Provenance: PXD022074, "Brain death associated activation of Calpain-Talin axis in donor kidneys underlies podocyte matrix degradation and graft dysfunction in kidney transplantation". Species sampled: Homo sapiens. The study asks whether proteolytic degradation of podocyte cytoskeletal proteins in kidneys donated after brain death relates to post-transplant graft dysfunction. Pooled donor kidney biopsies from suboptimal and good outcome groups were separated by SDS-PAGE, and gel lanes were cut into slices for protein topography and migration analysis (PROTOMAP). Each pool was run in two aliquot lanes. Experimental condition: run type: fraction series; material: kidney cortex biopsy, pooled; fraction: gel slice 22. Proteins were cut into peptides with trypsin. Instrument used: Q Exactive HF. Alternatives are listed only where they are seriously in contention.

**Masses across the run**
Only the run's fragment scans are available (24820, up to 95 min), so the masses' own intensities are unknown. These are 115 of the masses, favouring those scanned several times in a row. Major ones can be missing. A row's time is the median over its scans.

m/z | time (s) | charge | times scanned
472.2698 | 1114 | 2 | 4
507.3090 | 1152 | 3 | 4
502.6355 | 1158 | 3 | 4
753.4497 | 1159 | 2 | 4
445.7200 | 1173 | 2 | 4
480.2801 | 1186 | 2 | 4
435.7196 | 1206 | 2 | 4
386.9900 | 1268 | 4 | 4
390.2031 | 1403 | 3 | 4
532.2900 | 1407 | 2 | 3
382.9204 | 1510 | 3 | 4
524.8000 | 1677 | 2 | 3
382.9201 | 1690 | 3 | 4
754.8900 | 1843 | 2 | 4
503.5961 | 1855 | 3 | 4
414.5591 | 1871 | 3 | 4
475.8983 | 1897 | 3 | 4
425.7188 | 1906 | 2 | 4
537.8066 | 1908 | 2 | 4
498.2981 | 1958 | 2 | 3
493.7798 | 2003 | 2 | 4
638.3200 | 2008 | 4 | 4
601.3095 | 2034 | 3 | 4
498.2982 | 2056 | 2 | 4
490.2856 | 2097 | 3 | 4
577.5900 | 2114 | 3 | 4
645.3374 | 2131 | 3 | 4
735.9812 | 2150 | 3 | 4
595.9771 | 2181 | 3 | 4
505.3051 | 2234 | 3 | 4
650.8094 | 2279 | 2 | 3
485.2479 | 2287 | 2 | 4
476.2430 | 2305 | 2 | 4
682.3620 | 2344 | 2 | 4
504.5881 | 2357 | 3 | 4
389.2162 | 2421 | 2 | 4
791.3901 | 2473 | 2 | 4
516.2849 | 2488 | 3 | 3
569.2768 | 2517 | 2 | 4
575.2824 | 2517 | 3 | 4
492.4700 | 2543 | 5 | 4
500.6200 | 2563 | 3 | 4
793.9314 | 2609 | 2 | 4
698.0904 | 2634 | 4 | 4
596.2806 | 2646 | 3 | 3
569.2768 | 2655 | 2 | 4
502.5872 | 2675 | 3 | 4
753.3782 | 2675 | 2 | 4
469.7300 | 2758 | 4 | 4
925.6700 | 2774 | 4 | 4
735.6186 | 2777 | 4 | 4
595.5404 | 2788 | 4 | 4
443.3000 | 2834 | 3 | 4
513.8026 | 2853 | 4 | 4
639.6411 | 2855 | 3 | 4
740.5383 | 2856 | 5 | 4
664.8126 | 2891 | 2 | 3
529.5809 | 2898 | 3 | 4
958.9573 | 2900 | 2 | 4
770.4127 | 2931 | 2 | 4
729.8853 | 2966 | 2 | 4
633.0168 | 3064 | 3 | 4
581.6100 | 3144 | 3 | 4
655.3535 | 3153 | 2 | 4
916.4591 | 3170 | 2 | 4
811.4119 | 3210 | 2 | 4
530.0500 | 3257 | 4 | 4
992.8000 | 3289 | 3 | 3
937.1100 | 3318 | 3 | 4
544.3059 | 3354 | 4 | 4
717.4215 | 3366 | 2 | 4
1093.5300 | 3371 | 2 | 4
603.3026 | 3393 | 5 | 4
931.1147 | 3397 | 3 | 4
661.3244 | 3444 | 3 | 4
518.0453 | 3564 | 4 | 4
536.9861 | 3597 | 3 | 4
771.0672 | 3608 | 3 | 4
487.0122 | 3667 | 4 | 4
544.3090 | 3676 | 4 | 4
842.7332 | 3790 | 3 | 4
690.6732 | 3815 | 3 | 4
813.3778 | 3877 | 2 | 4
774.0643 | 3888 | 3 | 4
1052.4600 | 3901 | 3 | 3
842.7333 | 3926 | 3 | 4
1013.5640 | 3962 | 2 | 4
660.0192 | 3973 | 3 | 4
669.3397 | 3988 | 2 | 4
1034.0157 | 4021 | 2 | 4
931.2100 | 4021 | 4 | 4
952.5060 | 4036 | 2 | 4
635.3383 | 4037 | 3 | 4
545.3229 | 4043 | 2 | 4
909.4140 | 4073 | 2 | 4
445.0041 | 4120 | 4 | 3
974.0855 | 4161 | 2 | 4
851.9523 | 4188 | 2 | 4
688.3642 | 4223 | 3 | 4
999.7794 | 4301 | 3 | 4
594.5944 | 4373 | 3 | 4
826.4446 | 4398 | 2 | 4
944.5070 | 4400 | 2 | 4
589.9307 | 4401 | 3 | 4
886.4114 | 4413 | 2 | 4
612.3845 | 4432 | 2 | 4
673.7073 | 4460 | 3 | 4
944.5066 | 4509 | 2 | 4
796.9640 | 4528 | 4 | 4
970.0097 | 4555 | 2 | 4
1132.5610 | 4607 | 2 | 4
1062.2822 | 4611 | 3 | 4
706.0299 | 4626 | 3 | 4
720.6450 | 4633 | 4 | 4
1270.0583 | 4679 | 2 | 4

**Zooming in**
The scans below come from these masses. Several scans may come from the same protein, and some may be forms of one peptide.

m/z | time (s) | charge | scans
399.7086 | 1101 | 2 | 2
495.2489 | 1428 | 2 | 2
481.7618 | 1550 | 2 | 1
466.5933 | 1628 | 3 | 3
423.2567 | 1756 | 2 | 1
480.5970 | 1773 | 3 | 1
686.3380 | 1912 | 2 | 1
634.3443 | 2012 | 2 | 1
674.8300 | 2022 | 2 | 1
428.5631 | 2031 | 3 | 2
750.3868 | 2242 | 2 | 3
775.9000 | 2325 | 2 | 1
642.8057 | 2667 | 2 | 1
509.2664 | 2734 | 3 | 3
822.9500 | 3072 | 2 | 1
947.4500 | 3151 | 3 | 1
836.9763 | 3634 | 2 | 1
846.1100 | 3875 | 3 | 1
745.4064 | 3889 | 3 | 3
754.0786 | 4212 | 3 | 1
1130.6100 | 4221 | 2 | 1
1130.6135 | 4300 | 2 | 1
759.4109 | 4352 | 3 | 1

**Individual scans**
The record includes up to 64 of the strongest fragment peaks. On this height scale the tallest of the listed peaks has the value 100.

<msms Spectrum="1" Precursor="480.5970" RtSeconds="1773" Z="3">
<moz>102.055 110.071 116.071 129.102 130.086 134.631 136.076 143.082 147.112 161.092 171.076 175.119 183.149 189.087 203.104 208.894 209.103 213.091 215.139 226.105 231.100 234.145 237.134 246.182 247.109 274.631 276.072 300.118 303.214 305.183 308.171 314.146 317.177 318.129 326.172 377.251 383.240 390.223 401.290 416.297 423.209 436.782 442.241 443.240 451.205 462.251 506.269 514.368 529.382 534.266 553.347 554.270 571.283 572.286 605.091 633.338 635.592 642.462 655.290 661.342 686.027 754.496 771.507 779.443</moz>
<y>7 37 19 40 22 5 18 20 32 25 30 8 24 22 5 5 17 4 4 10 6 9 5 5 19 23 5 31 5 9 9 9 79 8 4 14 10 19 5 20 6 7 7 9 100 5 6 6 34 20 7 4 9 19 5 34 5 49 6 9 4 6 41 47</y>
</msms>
Proposed sequence: [+42.0106]-RDHPLPEVAHVK
Assignment confidence: medium
Source protein: Cytochrome c oxidase subunit 4 isoform 1, mitochondrial (COX4I1, P13073), if the peptide is right
Fragment ions: 147.112 y1 | 246.182 y2 | 383.240 y3 | 553.347 y5 | 779.443 y7 | 390.223 y7^2+ | 314.146 b2 | 451.205 b3 | 226.105 b3^2+ | 274.631 b4^2+ | 661.342 b5 | 129.102 y1-H2O | 130.086 y1-NH3 | 423.209 a3 | 308.171 internal-VAH | 326.172 internal-PEV | 534.266 internal-PEVAH | 633.338 internal-PEVAHV | 102.055 imm. E | 110.071 imm. H

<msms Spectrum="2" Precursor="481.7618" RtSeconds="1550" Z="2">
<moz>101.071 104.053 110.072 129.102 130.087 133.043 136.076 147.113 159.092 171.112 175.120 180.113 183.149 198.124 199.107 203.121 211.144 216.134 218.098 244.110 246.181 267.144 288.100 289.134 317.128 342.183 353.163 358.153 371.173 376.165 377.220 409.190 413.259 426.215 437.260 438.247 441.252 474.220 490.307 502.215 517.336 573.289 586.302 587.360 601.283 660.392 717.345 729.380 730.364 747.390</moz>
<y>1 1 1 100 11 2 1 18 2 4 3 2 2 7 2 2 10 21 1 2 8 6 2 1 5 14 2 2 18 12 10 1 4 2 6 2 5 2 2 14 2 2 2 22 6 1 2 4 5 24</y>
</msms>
Proposed sequence: SKC[+57.0215]PLMVK
Assignment confidence: high
Source protein: Transthyretin (TTR, P02766)
Fragment ions: 147.113 y1 | 246.181 y2 | 377.220 y3 | 490.307 y4 | 587.360 y5 | 747.390 y6 | 438.247 y7^2+ | 216.134 b2 | 376.165 b3 | 586.302 b5 | 717.345 b6 | 129.102 y1-H2O | 130.087 y1-NH3 | 730.364 y6-NH3 | 198.124 b2-H2O | 199.107 b2-NH3 | 358.153 b3-H2O | 342.183 internal-PLM | 371.173 internal-C[+57.0215]PL | 441.252 internal-PLMV | 502.215 internal-C[+57.0215]PLM | 104.053 imm. M | 133.043 imm. C(cam)

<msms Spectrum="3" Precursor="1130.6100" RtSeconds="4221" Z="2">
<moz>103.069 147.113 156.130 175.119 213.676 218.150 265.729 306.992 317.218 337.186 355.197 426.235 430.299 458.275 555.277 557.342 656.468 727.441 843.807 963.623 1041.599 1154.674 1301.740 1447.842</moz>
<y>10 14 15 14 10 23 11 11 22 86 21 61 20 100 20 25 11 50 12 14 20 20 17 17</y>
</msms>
Proposed sequence: [+26.0157]-ISQAEEEDQQLLGHLLLVAK
Assignment confidence: fairly high
Source protein: Adenosine 5'-monophosphoramidase HINT2 (HINT2, Q9BX68)
Fragment ions: 147.113 y1 | 218.150 y2 | 317.218 y3 | 430.299 y4 | 656.468 y6 | 963.623 y9 | 355.197 b3 | 426.235 b4 | 555.277 b5 | 337.186 b3-H2O

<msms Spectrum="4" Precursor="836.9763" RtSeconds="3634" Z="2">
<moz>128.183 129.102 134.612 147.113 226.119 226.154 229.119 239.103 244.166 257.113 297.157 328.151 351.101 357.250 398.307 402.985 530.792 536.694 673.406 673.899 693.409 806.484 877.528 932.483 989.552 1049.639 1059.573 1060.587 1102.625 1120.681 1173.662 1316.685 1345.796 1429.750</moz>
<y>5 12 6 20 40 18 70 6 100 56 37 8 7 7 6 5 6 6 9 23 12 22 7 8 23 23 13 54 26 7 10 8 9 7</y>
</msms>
Proposed sequence: [+42.0106]-DVAPQAPVHFLVIPK
Assignment confidence: low
Source protein: Adenosine 5'-monophosphoramidase HINT2 (HINT2, Q9BX68), if the peptide is right
Fragment ions: 147.113 y1 | 244.166 y2 | 357.250 y3 | 1049.639 y9 | 1120.681 y10 | 1345.796 y12 | 673.406 y12^2+ | 257.113 b2 | 328.151 b3 | 1316.685 b12 | 129.102 y1-H2O | 226.154 y2-H2O | 239.103 b2-H2O | 229.119 a2 | 226.119 internal-PQ | 297.157 internal-APQ | 693.409 internal-PVHFLV

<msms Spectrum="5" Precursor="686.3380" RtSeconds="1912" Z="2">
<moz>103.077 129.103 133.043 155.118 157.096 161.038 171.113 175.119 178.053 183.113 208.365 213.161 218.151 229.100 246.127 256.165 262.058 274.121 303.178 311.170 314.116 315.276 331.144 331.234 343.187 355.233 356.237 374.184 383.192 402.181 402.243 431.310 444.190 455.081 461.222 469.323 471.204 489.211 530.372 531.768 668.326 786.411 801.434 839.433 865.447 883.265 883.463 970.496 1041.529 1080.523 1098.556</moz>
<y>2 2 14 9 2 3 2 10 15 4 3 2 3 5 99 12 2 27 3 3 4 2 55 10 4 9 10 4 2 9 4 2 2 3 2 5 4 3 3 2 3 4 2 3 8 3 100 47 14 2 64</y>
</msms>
Proposed sequence: C[+57.0215]LGASPTPGEVQR
Assignment confidence: high
Source protein: Calmodulin-like protein 4 (CALML4, Q96GE6)
Fragment ions: 175.119 y1 | 303.178 y2 | 402.243 y3 | 343.187 y6^2+ | 786.411 y7 | 883.463 y8 | 970.496 y9 | 1041.529 y10 | 1098.556 y11 | 274.121 b2 | 331.144 b3 | 402.181 b4 | 489.211 b5 | 865.447 y8-H2O | 471.204 b5-H2O | 133.043 a1 | 246.127 a2 | 374.184 a4 | 171.113 internal-LG | 383.192 internal-SPTP

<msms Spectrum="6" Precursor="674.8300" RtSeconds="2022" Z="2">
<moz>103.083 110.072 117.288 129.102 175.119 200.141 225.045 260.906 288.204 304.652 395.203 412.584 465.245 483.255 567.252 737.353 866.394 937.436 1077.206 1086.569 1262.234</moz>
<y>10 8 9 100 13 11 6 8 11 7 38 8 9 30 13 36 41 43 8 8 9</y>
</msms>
Proposed sequence: [-17.0265]-QTAKAEGLGDGYR
Assignment confidence: high
Source protein: Adenosine 5'-monophosphoramidase HINT2 (HINT2, Q9BX68)
Fragment ions: 175.119 y1 | 395.203 y3 | 567.252 y5 | 737.353 y7 | 866.394 y8 | 937.436 y9 | 483.255 b5 | 465.245 b5-H2O | 200.141 internal-AK

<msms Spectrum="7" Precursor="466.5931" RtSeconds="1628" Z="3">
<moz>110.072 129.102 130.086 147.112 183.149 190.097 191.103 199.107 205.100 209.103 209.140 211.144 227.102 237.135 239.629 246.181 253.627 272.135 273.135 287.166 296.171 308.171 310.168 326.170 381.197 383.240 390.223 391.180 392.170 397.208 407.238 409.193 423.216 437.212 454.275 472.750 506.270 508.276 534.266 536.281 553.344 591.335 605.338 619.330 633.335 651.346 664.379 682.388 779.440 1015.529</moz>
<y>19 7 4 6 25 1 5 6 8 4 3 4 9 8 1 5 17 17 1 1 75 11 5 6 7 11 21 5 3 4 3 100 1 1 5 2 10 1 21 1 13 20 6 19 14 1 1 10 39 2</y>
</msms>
Proposed sequence: RDHPLPEVAHVK
Assignment confidence: high
Source protein: Cytochrome c oxidase subunit 4 isoform 1, mitochondrial (COX4I1, P13073)
Fragment ions: 147.112 y1 | 246.181 y2 | 383.240 y3 | 454.275 y4 | 553.344 y5 | 682.388 y6 | 779.440 y7 | 390.223 y7^2+ | 272.135 b2 | 409.193 b3 | 205.100 b3^2+ | 253.627 b4^2+ | 619.330 b5 | 310.168 b5^2+ | 423.216 b7^2+ | 472.750 b8^2+ | 1015.529 b9 | 129.102 y1-H2O | 130.086 y1-NH3 | 664.379 y6-H2O | 391.180 b3-H2O | 392.170 b3-NH3 | 381.197 a3 | 591.335 a5 | 183.149 internal-PL-CO | 199.107 internal-PE-CO | 209.103 internal-AH | 209.140 internal-HV-CO | 211.144 internal-PL | 227.102 internal-PE | 237.135 internal-HV | 308.171 internal-VAH | 326.170 internal-PEV | 397.208 internal-PEVA | 407.238 internal-VAHV | 437.212 internal-EVAH | 534.266 internal-PEVAH | 633.335 internal-PEVAHV | 110.072 imm. H

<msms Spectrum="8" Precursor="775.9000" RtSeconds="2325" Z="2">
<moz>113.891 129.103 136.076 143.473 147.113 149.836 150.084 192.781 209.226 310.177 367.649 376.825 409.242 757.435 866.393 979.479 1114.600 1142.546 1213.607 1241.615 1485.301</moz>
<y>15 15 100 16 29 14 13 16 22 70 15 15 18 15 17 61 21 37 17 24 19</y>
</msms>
Proposed sequence: SRK[+27.9949]ESYSIYVYK
Assignment confidence: very low
Lower-ranked matches: [+27.9949]-SRKESYSIYVYK (very low)
Source protein: Histone H2B type 1-J (H2BC11, P06899) (or a close relative), if the peptide is right
Fragment ions (best match): 147.113 y1 | 310.177 y2 | 409.242 y3 | 866.393 b7 | 979.479 b8 | 1142.546 b9 | 1241.615 b10 | 129.103 y1-H2O | 136.076 imm. Y

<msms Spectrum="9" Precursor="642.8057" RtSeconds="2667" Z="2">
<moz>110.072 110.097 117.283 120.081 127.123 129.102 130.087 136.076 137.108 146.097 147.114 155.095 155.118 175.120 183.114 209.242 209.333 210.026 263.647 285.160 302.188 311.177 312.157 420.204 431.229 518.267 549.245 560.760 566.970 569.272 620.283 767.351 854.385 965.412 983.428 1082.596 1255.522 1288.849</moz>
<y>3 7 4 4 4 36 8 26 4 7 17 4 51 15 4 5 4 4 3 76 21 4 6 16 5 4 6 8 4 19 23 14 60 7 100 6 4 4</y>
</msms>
Proposed sequence: [+26.0157]-FKESFAEMNR
Assignment confidence: very low
Source protein: Cytochrome c oxidase subunit 4 isoform 1, mitochondrial (COX4I1, P13073), if the peptide is right
Fragment ions: 175.120 y1 | 420.204 y3 | 549.245 y4 | 620.283 y5 | 767.351 y6 | 854.385 y7 | 983.428 y8 | 302.188 b2 | 431.229 b3 | 518.267 b4 | 965.412 y8-H2O | 285.160 b2-NH3 | 146.097 a1 | 120.081 imm. F

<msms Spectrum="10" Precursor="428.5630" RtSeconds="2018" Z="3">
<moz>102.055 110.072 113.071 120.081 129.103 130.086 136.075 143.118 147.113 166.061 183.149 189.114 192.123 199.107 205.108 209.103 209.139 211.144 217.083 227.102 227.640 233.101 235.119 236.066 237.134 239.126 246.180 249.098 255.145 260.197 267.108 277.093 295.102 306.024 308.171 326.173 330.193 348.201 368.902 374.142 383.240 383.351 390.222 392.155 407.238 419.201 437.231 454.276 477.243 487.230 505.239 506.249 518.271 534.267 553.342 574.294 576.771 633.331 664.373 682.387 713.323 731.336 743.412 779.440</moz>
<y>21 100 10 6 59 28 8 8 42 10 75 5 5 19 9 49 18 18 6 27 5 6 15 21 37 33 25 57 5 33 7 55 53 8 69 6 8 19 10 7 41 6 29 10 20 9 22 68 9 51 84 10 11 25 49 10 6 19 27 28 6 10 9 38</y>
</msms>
Relative to scan 7, this peptide measures about 114.09 Da lighter. The peaks in common include scan 7's y1, y2, y3, y4, y5, y6, y7 and y7^2+. Moved by the same mass: scan 7's b3 to 295.102 (b2 here), b5 to 505.239 (b4 here).
Proposed sequence: [+42.0106]-DHPLPEVAHVK
Assignment confidence: fairly high
Source protein: Cytochrome c oxidase subunit 4 isoform 1, mitochondrial (COX4I1, P13073)
Fragment ions: 147.113 y1 | 246.180 y2 | 383.240 y3 | 192.123 y3^2+ | 454.276 y4 | 227.640 y4^2+ | 553.342 y5 | 682.387 y6 | 779.440 y7 | 390.222 y7^2+ | 295.102 b2 | 392.155 b3 | 505.239 b4 | 731.336 b6 | 129.103 y1-H2O | 130.086 y1-NH3 | 664.373 y6-H2O | 277.093 b2-H2O | 374.142 b3-H2O | 487.230 b4-H2O | 713.323 b6-H2O | 267.108 a2 | 477.243 a4 | 183.149 internal-PL-CO | 199.107 internal-PE-CO | 209.103 internal-AH | 209.139 internal-HV-CO | 211.144 internal-PL | 227.102 internal-PE | 235.119 internal-HP | 237.134 internal-HV | 308.171 internal-VAH | 348.201 internal-HPL | 407.238 internal-VAHV | 534.267 internal-PEVAH | 633.331 internal-PEVAHV | 102.055 imm. E | 110.072 imm. H

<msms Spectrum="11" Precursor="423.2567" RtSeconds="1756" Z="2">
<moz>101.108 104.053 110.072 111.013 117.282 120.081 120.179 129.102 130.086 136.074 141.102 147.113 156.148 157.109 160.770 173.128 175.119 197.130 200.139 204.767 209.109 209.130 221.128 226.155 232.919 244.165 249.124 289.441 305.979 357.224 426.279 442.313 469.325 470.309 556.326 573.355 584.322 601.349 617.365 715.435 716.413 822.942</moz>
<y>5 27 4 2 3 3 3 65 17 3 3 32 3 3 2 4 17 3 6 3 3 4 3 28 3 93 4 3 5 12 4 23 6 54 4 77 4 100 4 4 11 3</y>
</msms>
Proposed sequence: unknown

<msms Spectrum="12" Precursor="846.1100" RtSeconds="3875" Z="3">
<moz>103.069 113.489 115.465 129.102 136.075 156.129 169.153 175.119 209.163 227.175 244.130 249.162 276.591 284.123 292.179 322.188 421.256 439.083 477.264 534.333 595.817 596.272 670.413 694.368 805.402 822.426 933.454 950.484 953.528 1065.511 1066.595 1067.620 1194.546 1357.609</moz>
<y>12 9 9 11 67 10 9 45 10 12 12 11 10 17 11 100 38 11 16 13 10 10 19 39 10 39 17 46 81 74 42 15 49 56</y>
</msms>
Proposed sequence: ILDKSLPADILYEDQQC[+57.0215]LVFR
Assignment confidence: high
Source protein: Adenosine 5'-monophosphoramidase HINT2 (HINT2, Q9BX68)
Fragment ions: 175.119 y1 | 322.188 y2 | 421.256 y3 | 534.333 y4 | 694.368 y5 | 822.426 y6 | 950.484 y7 | 1065.511 y8 | 1194.546 y9 | 1357.609 y10 | 227.175 b2 | 670.413 b6 | 953.528 b9 | 477.264 b9^2+ | 1066.595 b10 | 805.402 y6-NH3 | 933.454 y7-NH3 | 209.163 b2-H2O | 244.130 internal-DK | 284.123 internal-PAD | 136.075 imm. Y

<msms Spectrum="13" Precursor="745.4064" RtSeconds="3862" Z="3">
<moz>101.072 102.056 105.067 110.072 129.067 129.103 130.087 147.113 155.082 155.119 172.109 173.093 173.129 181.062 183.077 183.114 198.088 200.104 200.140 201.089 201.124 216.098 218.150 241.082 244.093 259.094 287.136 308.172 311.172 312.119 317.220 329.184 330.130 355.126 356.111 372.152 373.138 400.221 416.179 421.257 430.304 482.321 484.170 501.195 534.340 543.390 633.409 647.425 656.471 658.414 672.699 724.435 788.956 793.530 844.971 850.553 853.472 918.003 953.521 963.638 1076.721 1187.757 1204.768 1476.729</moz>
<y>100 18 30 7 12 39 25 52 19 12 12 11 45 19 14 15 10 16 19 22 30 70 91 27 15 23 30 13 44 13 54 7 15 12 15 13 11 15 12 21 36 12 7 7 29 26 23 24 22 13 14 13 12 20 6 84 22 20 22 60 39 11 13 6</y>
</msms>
Against scan 3, this peptide measures about 26.01 Da lighter. Shared peaks include scan 3's y1, y2, y3, y4, y6 and y9. Moved by the same mass: scan 3's b3 to 329.184, b4 to 400.221.
Proposed sequence: ISQAEEEDQQLLGHLLLVAK
Assignment confidence: high
Source protein: Adenosine 5'-monophosphoramidase HINT2 (HINT2, Q9BX68)
Fragment ions: 147.113 y1 | 218.150 y2 | 317.220 y3 | 430.304 y4 | 543.390 y5 | 656.471 y6 | 793.530 y7 | 850.553 y8 | 963.638 y9 | 482.321 y9^2+ | 1076.721 y10 | 1204.768 y11 | 724.435 y13^2+ | 788.956 y14^2+ | 853.472 y15^2+ | 918.003 y16^2+ | 953.521 y17^2+ | 201.124 b2 | 329.184 b3 | 400.221 b4 | 129.103 y1-H2O | 130.087 y1-NH3 | 200.140 y2-H2O | 1187.757 y11-NH3 | 658.414 y12-NH3^2+ | 844.971 y15-NH3^2+ | 183.114 b2-H2O | 311.172 b3-H2O | 173.129 a2 | 172.109 internal-QA-CO | 173.093 internal-AE-CO | 183.077 internal-AE-H2O | 198.088 internal-SQ-H2O | 200.104 internal-QA | 201.089 internal-AE | 216.098 internal-SQ | 241.082 internal-EE-H2O | 244.093 internal-DQ | 259.094 internal-EE | 287.136 internal-SQA | 308.172 internal-LGH | 312.119 internal-AEE-H2O | 330.130 internal-AEE | 355.126 internal-EDQ-H2O | 372.152 internal-DQQ | 373.138 internal-EDQ | 416.179 internal-SQAE | 421.257 internal-LLGH | 501.195 internal-EDQQ | 101.072 imm. Q | 102.056 imm. E | 110.072 imm. H

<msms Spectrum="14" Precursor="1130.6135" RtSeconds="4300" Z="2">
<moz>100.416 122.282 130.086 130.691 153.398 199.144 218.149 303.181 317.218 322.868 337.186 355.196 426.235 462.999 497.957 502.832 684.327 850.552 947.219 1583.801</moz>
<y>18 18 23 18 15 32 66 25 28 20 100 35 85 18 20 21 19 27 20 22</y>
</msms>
Proposed sequence: [+26.0157]-ISQAEEEDQQLLGHLLLVAK
Assignment confidence: low
Source protein: Adenosine 5'-monophosphoramidase HINT2 (HINT2, Q9BX68), if the peptide is right
Fragment ions: 218.149 y2 | 317.218 y3 | 850.552 y8 | 355.196 b3 | 426.235 b4 | 684.327 b6 | 130.086 y1-NH3 | 337.186 b3-H2O | 199.144 a2

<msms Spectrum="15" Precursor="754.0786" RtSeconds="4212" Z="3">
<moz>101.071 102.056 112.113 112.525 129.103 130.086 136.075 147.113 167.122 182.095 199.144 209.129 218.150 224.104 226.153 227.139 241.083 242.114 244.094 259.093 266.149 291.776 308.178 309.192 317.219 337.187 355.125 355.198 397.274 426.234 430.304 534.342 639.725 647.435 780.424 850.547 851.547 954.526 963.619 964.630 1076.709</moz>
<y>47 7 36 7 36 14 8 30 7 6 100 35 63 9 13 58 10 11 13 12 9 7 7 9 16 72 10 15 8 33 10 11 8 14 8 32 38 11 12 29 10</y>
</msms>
Same neutral mass as scan 3, at another charge and at about the same time. The peaks in common include scan 3's b3, b4, y1, y2, y3, y4 and y9.
Proposed sequence: [+26.0157]-ISQAEEEDQQLLGHLLLVAK
Assignment confidence: fairly high
Source protein: Adenosine 5'-monophosphoramidase HINT2 (HINT2, Q9BX68)
Fragment ions: 147.113 y1 | 218.150 y2 | 317.219 y3 | 430.304 y4 | 397.274 y7^2+ | 850.547 y8 | 963.619 y9 | 1076.709 y10 | 227.139 b2 | 355.198 b3 | 426.234 b4 | 129.103 y1-H2O | 130.086 y1-NH3 | 209.129 b2-H2O | 337.187 b3-H2O | 112.113 a1 | 199.144 a2 | 241.083 internal-EE-H2O | 244.094 internal-DQ | 259.093 internal-EE | 101.071 imm. Q | 102.056 imm. E

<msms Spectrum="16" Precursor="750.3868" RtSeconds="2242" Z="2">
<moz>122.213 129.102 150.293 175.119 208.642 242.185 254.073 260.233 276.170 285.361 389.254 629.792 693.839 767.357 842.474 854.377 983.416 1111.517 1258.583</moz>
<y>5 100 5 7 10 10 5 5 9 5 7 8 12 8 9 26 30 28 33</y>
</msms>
Proposed sequence: IKFKESFAEMNR
Assignment confidence: high
Source protein: Cytochrome c oxidase subunit 4 isoform 1, mitochondrial (COX4I1, P13073)
Fragment ions: 175.119 y1 | 767.357 y6 | 854.377 y7 | 983.416 y8 | 1111.517 y9 | 1258.583 y10 | 629.792 y10^2+ | 693.839 y11^2+ | 242.185 b2 | 389.254 b3 | 276.170 internal-KF

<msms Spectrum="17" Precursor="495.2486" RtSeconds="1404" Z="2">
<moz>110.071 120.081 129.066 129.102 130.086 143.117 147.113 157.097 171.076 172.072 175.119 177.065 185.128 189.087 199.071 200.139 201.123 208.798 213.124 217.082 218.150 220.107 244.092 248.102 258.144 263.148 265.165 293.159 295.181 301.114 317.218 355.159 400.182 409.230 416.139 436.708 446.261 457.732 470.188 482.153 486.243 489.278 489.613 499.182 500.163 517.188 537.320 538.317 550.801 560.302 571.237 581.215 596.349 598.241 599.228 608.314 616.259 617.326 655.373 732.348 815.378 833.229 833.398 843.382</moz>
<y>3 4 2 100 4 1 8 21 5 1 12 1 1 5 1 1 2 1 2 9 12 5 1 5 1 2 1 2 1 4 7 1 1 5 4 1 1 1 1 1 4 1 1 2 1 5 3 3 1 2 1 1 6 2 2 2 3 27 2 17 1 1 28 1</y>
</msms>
Proposed sequence: GVTDGNEVAK
Assignment confidence: high
Source protein: Adenosine 5'-monophosphoramidase HINT2 (HINT2, Q9BX68)
Fragment ions: 147.113 y1 | 218.150 y2 | 317.218 y3 | 446.261 y4 | 560.302 y5 | 617.326 y6 | 732.348 y7 | 833.398 y8 | 157.097 b2 | 258.144 b3 | 843.382 b9 | 130.086 y1-NH3 | 200.139 y2-H2O | 201.123 y2-NH3 | 457.732 y9-H2O^2+ | 355.159 b4-H2O | 129.102 a2 | 486.243 parent-H2O^2+ | 172.072 internal-GN | 189.087 internal-TD-CO | 199.071 internal-TD-H2O | 217.082 internal-TD | 244.092 internal-NE | 301.114 internal-GNE | 400.182 internal-GNEV | 416.139 internal-DGNE

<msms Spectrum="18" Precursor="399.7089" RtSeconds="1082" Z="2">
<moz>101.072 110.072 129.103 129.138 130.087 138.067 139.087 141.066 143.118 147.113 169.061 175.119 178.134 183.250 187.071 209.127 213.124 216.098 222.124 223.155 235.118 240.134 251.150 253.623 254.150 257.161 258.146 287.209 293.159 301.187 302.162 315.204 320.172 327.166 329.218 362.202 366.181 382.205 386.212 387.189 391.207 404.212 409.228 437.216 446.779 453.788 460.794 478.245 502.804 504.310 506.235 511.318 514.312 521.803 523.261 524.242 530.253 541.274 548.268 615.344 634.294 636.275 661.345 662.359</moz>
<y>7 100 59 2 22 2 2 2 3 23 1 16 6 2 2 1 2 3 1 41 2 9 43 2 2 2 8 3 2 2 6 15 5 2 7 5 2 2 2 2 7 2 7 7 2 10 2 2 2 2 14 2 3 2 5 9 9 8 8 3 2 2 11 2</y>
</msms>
Proposed sequence: HLS[+27.9949]ASQK
Assignment confidence: medium
Lower-ranked matches: HLSAS[+27.9949]QK (very low)
Source protein: Cytochrome c oxidase subunit 4 isoform 1, mitochondrial (COX4I1, P13073)
Fragment ions (best match): 147.113 y1 | 362.202 y3 | 548.268 y5 | 661.345 y6 | 251.150 b2 | 366.181 b3 | 437.216 b4 | 524.242 b5 | 129.103 y1-H2O | 130.087 y1-NH3 | 257.161 y2-H2O | 258.146 y2-NH3 | 530.253 y5-H2O | 506.235 b5-H2O | 253.623 b5-H2O^2+ | 634.294 b6-H2O | 223.155 a2 | 169.061 internal-S[+27.9949]A-H2O | 187.071 internal-S[+27.9949]A | 216.098 internal-SQ | 387.189 internal-LS[+27.9949]AS | 101.072 imm. Q | 110.072 imm. H

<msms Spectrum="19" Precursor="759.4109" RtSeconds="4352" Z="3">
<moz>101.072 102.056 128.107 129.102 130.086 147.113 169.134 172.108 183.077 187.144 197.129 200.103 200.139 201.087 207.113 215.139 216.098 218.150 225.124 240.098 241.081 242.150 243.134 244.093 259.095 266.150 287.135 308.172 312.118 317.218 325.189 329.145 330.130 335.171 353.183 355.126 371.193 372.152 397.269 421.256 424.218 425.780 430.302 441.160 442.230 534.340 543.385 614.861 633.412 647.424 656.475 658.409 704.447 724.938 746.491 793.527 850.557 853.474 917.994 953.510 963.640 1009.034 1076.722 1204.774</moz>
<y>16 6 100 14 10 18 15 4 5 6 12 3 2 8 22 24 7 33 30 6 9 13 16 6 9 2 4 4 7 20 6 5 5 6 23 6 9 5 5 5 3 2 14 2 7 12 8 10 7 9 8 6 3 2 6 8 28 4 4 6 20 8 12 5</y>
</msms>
Compared with scan 13, the neutral mass is about 42.01 Da heavier. The peaks in common include scan 13's y7, y8, y9, y10, y11, y15^2+, y16^2+ and y17^2+. Shifted by that mass: that scan's b2 to 243.134, b3 to 371.193, b4 to 442.230.
Proposed sequence: [+42.0106]-ISQAEEEDQQLLGHLLLVAK
Assignment confidence: fairly high
Source protein: Adenosine 5'-monophosphoramidase HINT2 (HINT2, Q9BX68)
Fragment ions: 147.113 y1 | 218.150 y2 | 317.218 y3 | 430.302 y4 | 543.385 y5 | 656.475 y6 | 793.527 y7 | 397.269 y7^2+ | 850.557 y8 | 425.780 y8^2+ | 963.640 y9 | 1076.722 y10 | 1204.774 y11 | 853.474 y15^2+ | 917.994 y16^2+ | 953.510 y17^2+ | 243.134 b2 | 371.193 b3 | 442.230 b4 | 129.102 y1-H2O | 130.086 y1-NH3 | 200.139 y2-H2O | 658.409 y12-NH3^2+ | 1009.034 y18-NH3^2+ | 225.124 b2-H2O | 353.183 b3-H2O | 424.218 b4-H2O | 128.107 a1 | 215.139 a2 | 172.108 internal-QA-CO | 183.077 internal-AE-H2O | 200.103 internal-QA | 201.087 internal-AE | 216.098 internal-SQ | 241.081 internal-EE-H2O | 242.150 internal-QL | 244.093 internal-DQ | 259.095 internal-EE | 287.135 internal-SQA | 308.172 internal-LGH | 312.118 internal-AEE-H2O | 329.145 internal-QAE | 330.130 internal-AEE | 372.152 internal-DQQ | 421.256 internal-LLGH | 101.072 imm. Q | 102.056 imm. E

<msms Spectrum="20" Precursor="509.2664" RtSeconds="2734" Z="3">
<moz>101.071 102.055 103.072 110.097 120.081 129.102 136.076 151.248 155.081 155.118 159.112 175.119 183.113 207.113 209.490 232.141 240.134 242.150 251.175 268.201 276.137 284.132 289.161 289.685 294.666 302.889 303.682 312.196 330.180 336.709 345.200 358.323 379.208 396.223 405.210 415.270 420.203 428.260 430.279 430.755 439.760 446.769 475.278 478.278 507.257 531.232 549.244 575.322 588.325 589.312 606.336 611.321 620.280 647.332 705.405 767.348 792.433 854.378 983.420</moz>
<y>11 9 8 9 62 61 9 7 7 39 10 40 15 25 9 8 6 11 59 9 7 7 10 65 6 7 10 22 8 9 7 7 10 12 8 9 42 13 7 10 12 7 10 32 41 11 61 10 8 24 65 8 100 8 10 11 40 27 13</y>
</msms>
Relative to scan 16, this peptide measures about 26.02 Da heavier. Recurring here: that scan's y1, y6, y7 and y8. Shifted by that mass: scan 16's b2 to 268.201, b3 to 415.270.
Proposed sequence: [+26.0157]-IKFKESFAEMNR
Assignment confidence: fairly high
Source protein: Cytochrome c oxidase subunit 4 isoform 1, mitochondrial (COX4I1, P13073)
Fragment ions: 175.119 y1 | 289.161 y2 | 420.203 y3 | 549.244 y4 | 620.280 y5 | 767.348 y6 | 854.378 y7 | 983.420 y8 | 268.201 b2 | 415.270 b3 | 336.709 b5^2+ | 531.232 y4-H2O | 251.175 b2-NH3 | 405.210 internal-FKE | 102.055 imm. E | 120.081 imm. F

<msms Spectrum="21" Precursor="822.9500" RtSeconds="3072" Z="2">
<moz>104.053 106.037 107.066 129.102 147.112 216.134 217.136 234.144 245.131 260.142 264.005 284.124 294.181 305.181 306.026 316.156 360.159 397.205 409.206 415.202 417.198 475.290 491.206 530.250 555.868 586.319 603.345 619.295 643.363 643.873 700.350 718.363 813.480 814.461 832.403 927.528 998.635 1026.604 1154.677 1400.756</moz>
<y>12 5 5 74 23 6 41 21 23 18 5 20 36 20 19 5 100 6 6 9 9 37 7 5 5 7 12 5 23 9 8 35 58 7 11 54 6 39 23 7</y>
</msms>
Proposed sequence: MLDMKVNPIQGLASK
Assignment confidence: fairly high
Source protein: Cytochrome c oxidase subunit 4 isoform 1, mitochondrial (COX4I1, P13073)
Fragment ions: 147.112 y1 | 234.144 y2 | 305.181 y3 | 475.290 y5 | 603.345 y6 | 813.480 y8 | 927.528 y9 | 1026.604 y10 | 1154.677 y11 | 643.363 y12^2+ | 1400.756 y13 | 245.131 b2 | 360.159 b3 | 491.206 b4 | 619.295 b5 | 718.363 b6 | 832.403 b7 | 129.102 y1-H2O | 216.134 y2-H2O | 586.319 y6-NH3 | 700.350 b6-H2O | 217.136 a2 | 260.142 internal-MK | 104.053 imm. M

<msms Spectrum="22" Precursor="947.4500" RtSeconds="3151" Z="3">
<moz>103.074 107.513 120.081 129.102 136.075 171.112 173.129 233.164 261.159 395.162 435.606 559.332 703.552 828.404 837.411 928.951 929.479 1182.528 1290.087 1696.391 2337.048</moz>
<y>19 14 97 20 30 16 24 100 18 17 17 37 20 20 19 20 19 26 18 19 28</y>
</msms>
Proposed sequence: FLSQDQINEYKEC[+57.0215]FSLYDKQQR selected as M+1
Assignment confidence: low
Source protein: Calmodulin-like protein 4 (CALML4, Q96GE6), if the peptide is right
Fragment ions: 559.332 y4 | 837.411 y6 | 1182.528 y18^2+ | 1290.087 y20^2+ | 261.159 b2 | 233.164 a2 | 120.081 imm. F | 136.075 imm. Y

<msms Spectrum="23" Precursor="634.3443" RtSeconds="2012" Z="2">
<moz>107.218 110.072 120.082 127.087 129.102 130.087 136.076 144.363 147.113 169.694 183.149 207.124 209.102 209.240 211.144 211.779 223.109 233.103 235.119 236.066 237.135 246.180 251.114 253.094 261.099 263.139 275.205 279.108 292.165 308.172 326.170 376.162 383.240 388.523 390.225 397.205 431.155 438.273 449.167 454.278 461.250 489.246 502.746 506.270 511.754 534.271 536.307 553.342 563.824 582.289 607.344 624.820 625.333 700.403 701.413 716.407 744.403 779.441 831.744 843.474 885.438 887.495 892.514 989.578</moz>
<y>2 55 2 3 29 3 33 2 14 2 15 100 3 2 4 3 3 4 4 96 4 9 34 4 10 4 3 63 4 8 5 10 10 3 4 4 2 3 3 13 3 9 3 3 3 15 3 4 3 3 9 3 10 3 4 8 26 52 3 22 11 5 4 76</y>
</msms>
Relative to scan 10, the neutral mass is about 15.99 Da lighter. Recurring here: that scan's y1, y2, y3, y4, y5, y7 and y7^2+. Moved by the same mass: scan 10's b2 to 279.108, b3 to 376.162, b4 to 489.246.
Proposed sequence: [+26.0157]-DHPLPEVAHVK
Assignment confidence: medium
Source protein: Cytochrome c oxidase subunit 4 isoform 1, mitochondrial (COX4I1, P13073), if the peptide is right
Fragment ions: 147.113 y1 | 246.180 y2 | 383.240 y3 | 454.278 y4 | 553.342 y5 | 779.441 y7 | 390.225 y7^2+ | 892.514 y8 | 989.578 y9 | 563.824 y10^2+ | 279.108 b2 | 376.162 b3 | 489.246 b4 | 885.438 b8 | 511.754 b9^2+ | 129.102 y1-H2O | 130.087 y1-NH3 | 261.099 b2-H2O | 502.746 b9-H2O^2+ | 251.114 a2 | 461.250 a4 | 625.333 parent-H2O^2+ | 183.149 internal-PL-CO | 207.124 internal-HP-CO | 209.102 internal-AH | 211.144 internal-PL | 235.119 internal-HP | 237.135 internal-HV | 308.172 internal-VAH | 326.170 internal-PEV | 397.205 internal-PEVA | 536.307 internal-PLPEV | 607.344 internal-PLPEVA | 110.072 imm. H

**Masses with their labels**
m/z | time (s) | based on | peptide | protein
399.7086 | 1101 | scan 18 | HLS[+27.9949]ASQK (site uncertain) | COX4I1
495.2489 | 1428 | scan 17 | GVTDGNEVAK | HINT2
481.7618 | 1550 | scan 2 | SKC[+57.0215]PLMVK | TTR
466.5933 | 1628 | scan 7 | RDHPLPEVAHVK | COX4I1
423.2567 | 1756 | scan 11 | no label | -
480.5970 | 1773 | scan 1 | [+42.0106]-RDHPLPEVAHVK (uncertain) | COX4I1, if the peptide is right
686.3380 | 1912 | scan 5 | C[+57.0215]LGASPTPGEVQR | CALML4
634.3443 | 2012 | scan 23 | [+26.0157]-DHPLPEVAHVK (uncertain) | COX4I1, if the peptide is right
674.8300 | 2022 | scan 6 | [-17.0265]-QTAKAEGLGDGYR | HINT2
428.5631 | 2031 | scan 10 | [+42.0106]-DHPLPEVAHVK | COX4I1
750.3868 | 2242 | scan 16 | IKFKESFAEMNR | COX4I1
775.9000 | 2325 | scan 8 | SRK[+27.9949]ESYSIYVYK (only a guess) | H2BC11 (or a close relative), if the peptide is right
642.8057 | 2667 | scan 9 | [+26.0157]-FKESFAEMNR (only a guess) | COX4I1, if the peptide is right
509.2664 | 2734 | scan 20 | [+26.0157]-IKFKESFAEMNR | COX4I1
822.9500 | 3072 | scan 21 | MLDMKVNPIQGLASK | COX4I1
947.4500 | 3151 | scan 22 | FLSQDQINEYKEC[+57.0215]FSLYDKQQR selected as M+1 (uncertain) | CALML4, if the peptide is right
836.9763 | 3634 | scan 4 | [+42.0106]-DVAPQAPVHFLVIPK (uncertain) | HINT2, if the peptide is right
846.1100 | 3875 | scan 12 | ILDKSLPADILYEDQQC[+57.0215]LVFR | HINT2
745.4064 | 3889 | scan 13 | ISQAEEEDQQLLGHLLLVAK | HINT2
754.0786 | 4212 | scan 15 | [+26.0157]-ISQAEEEDQQLLGHLLLVAK | HINT2
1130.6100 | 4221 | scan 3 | [+26.0157]-ISQAEEEDQQLLGHLLLVAK | HINT2
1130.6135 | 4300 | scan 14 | [+26.0157]-ISQAEEEDQQLLGHLLLVAK (only a guess) | HINT2, if the peptide is right
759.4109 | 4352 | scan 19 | [+42.0106]-ISQAEEEDQQLLGHLLLVAK | HINT2

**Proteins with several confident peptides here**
- Scans 3, 6, 12, 13, 15, 17 and 19: 4 peptides of Adenosine 5'-monophosphoramidase HINT2 (HINT2, Q9BX68). These scans cover residues 33-42, 59-79 and 100-132 of its 163 residues. Scans 4 and 14 may belong here too.
- Scans 7, 10, 16, 18, 20 and 21: 5 peptides of Cytochrome c oxidase subunit 4 isoform 1, mitochondrial (COX4I1, P13073). These scans cover residues 42-60, 84-95 and 145-159 of its 169 residues. Scans 1, 9 and 23 may belong here too.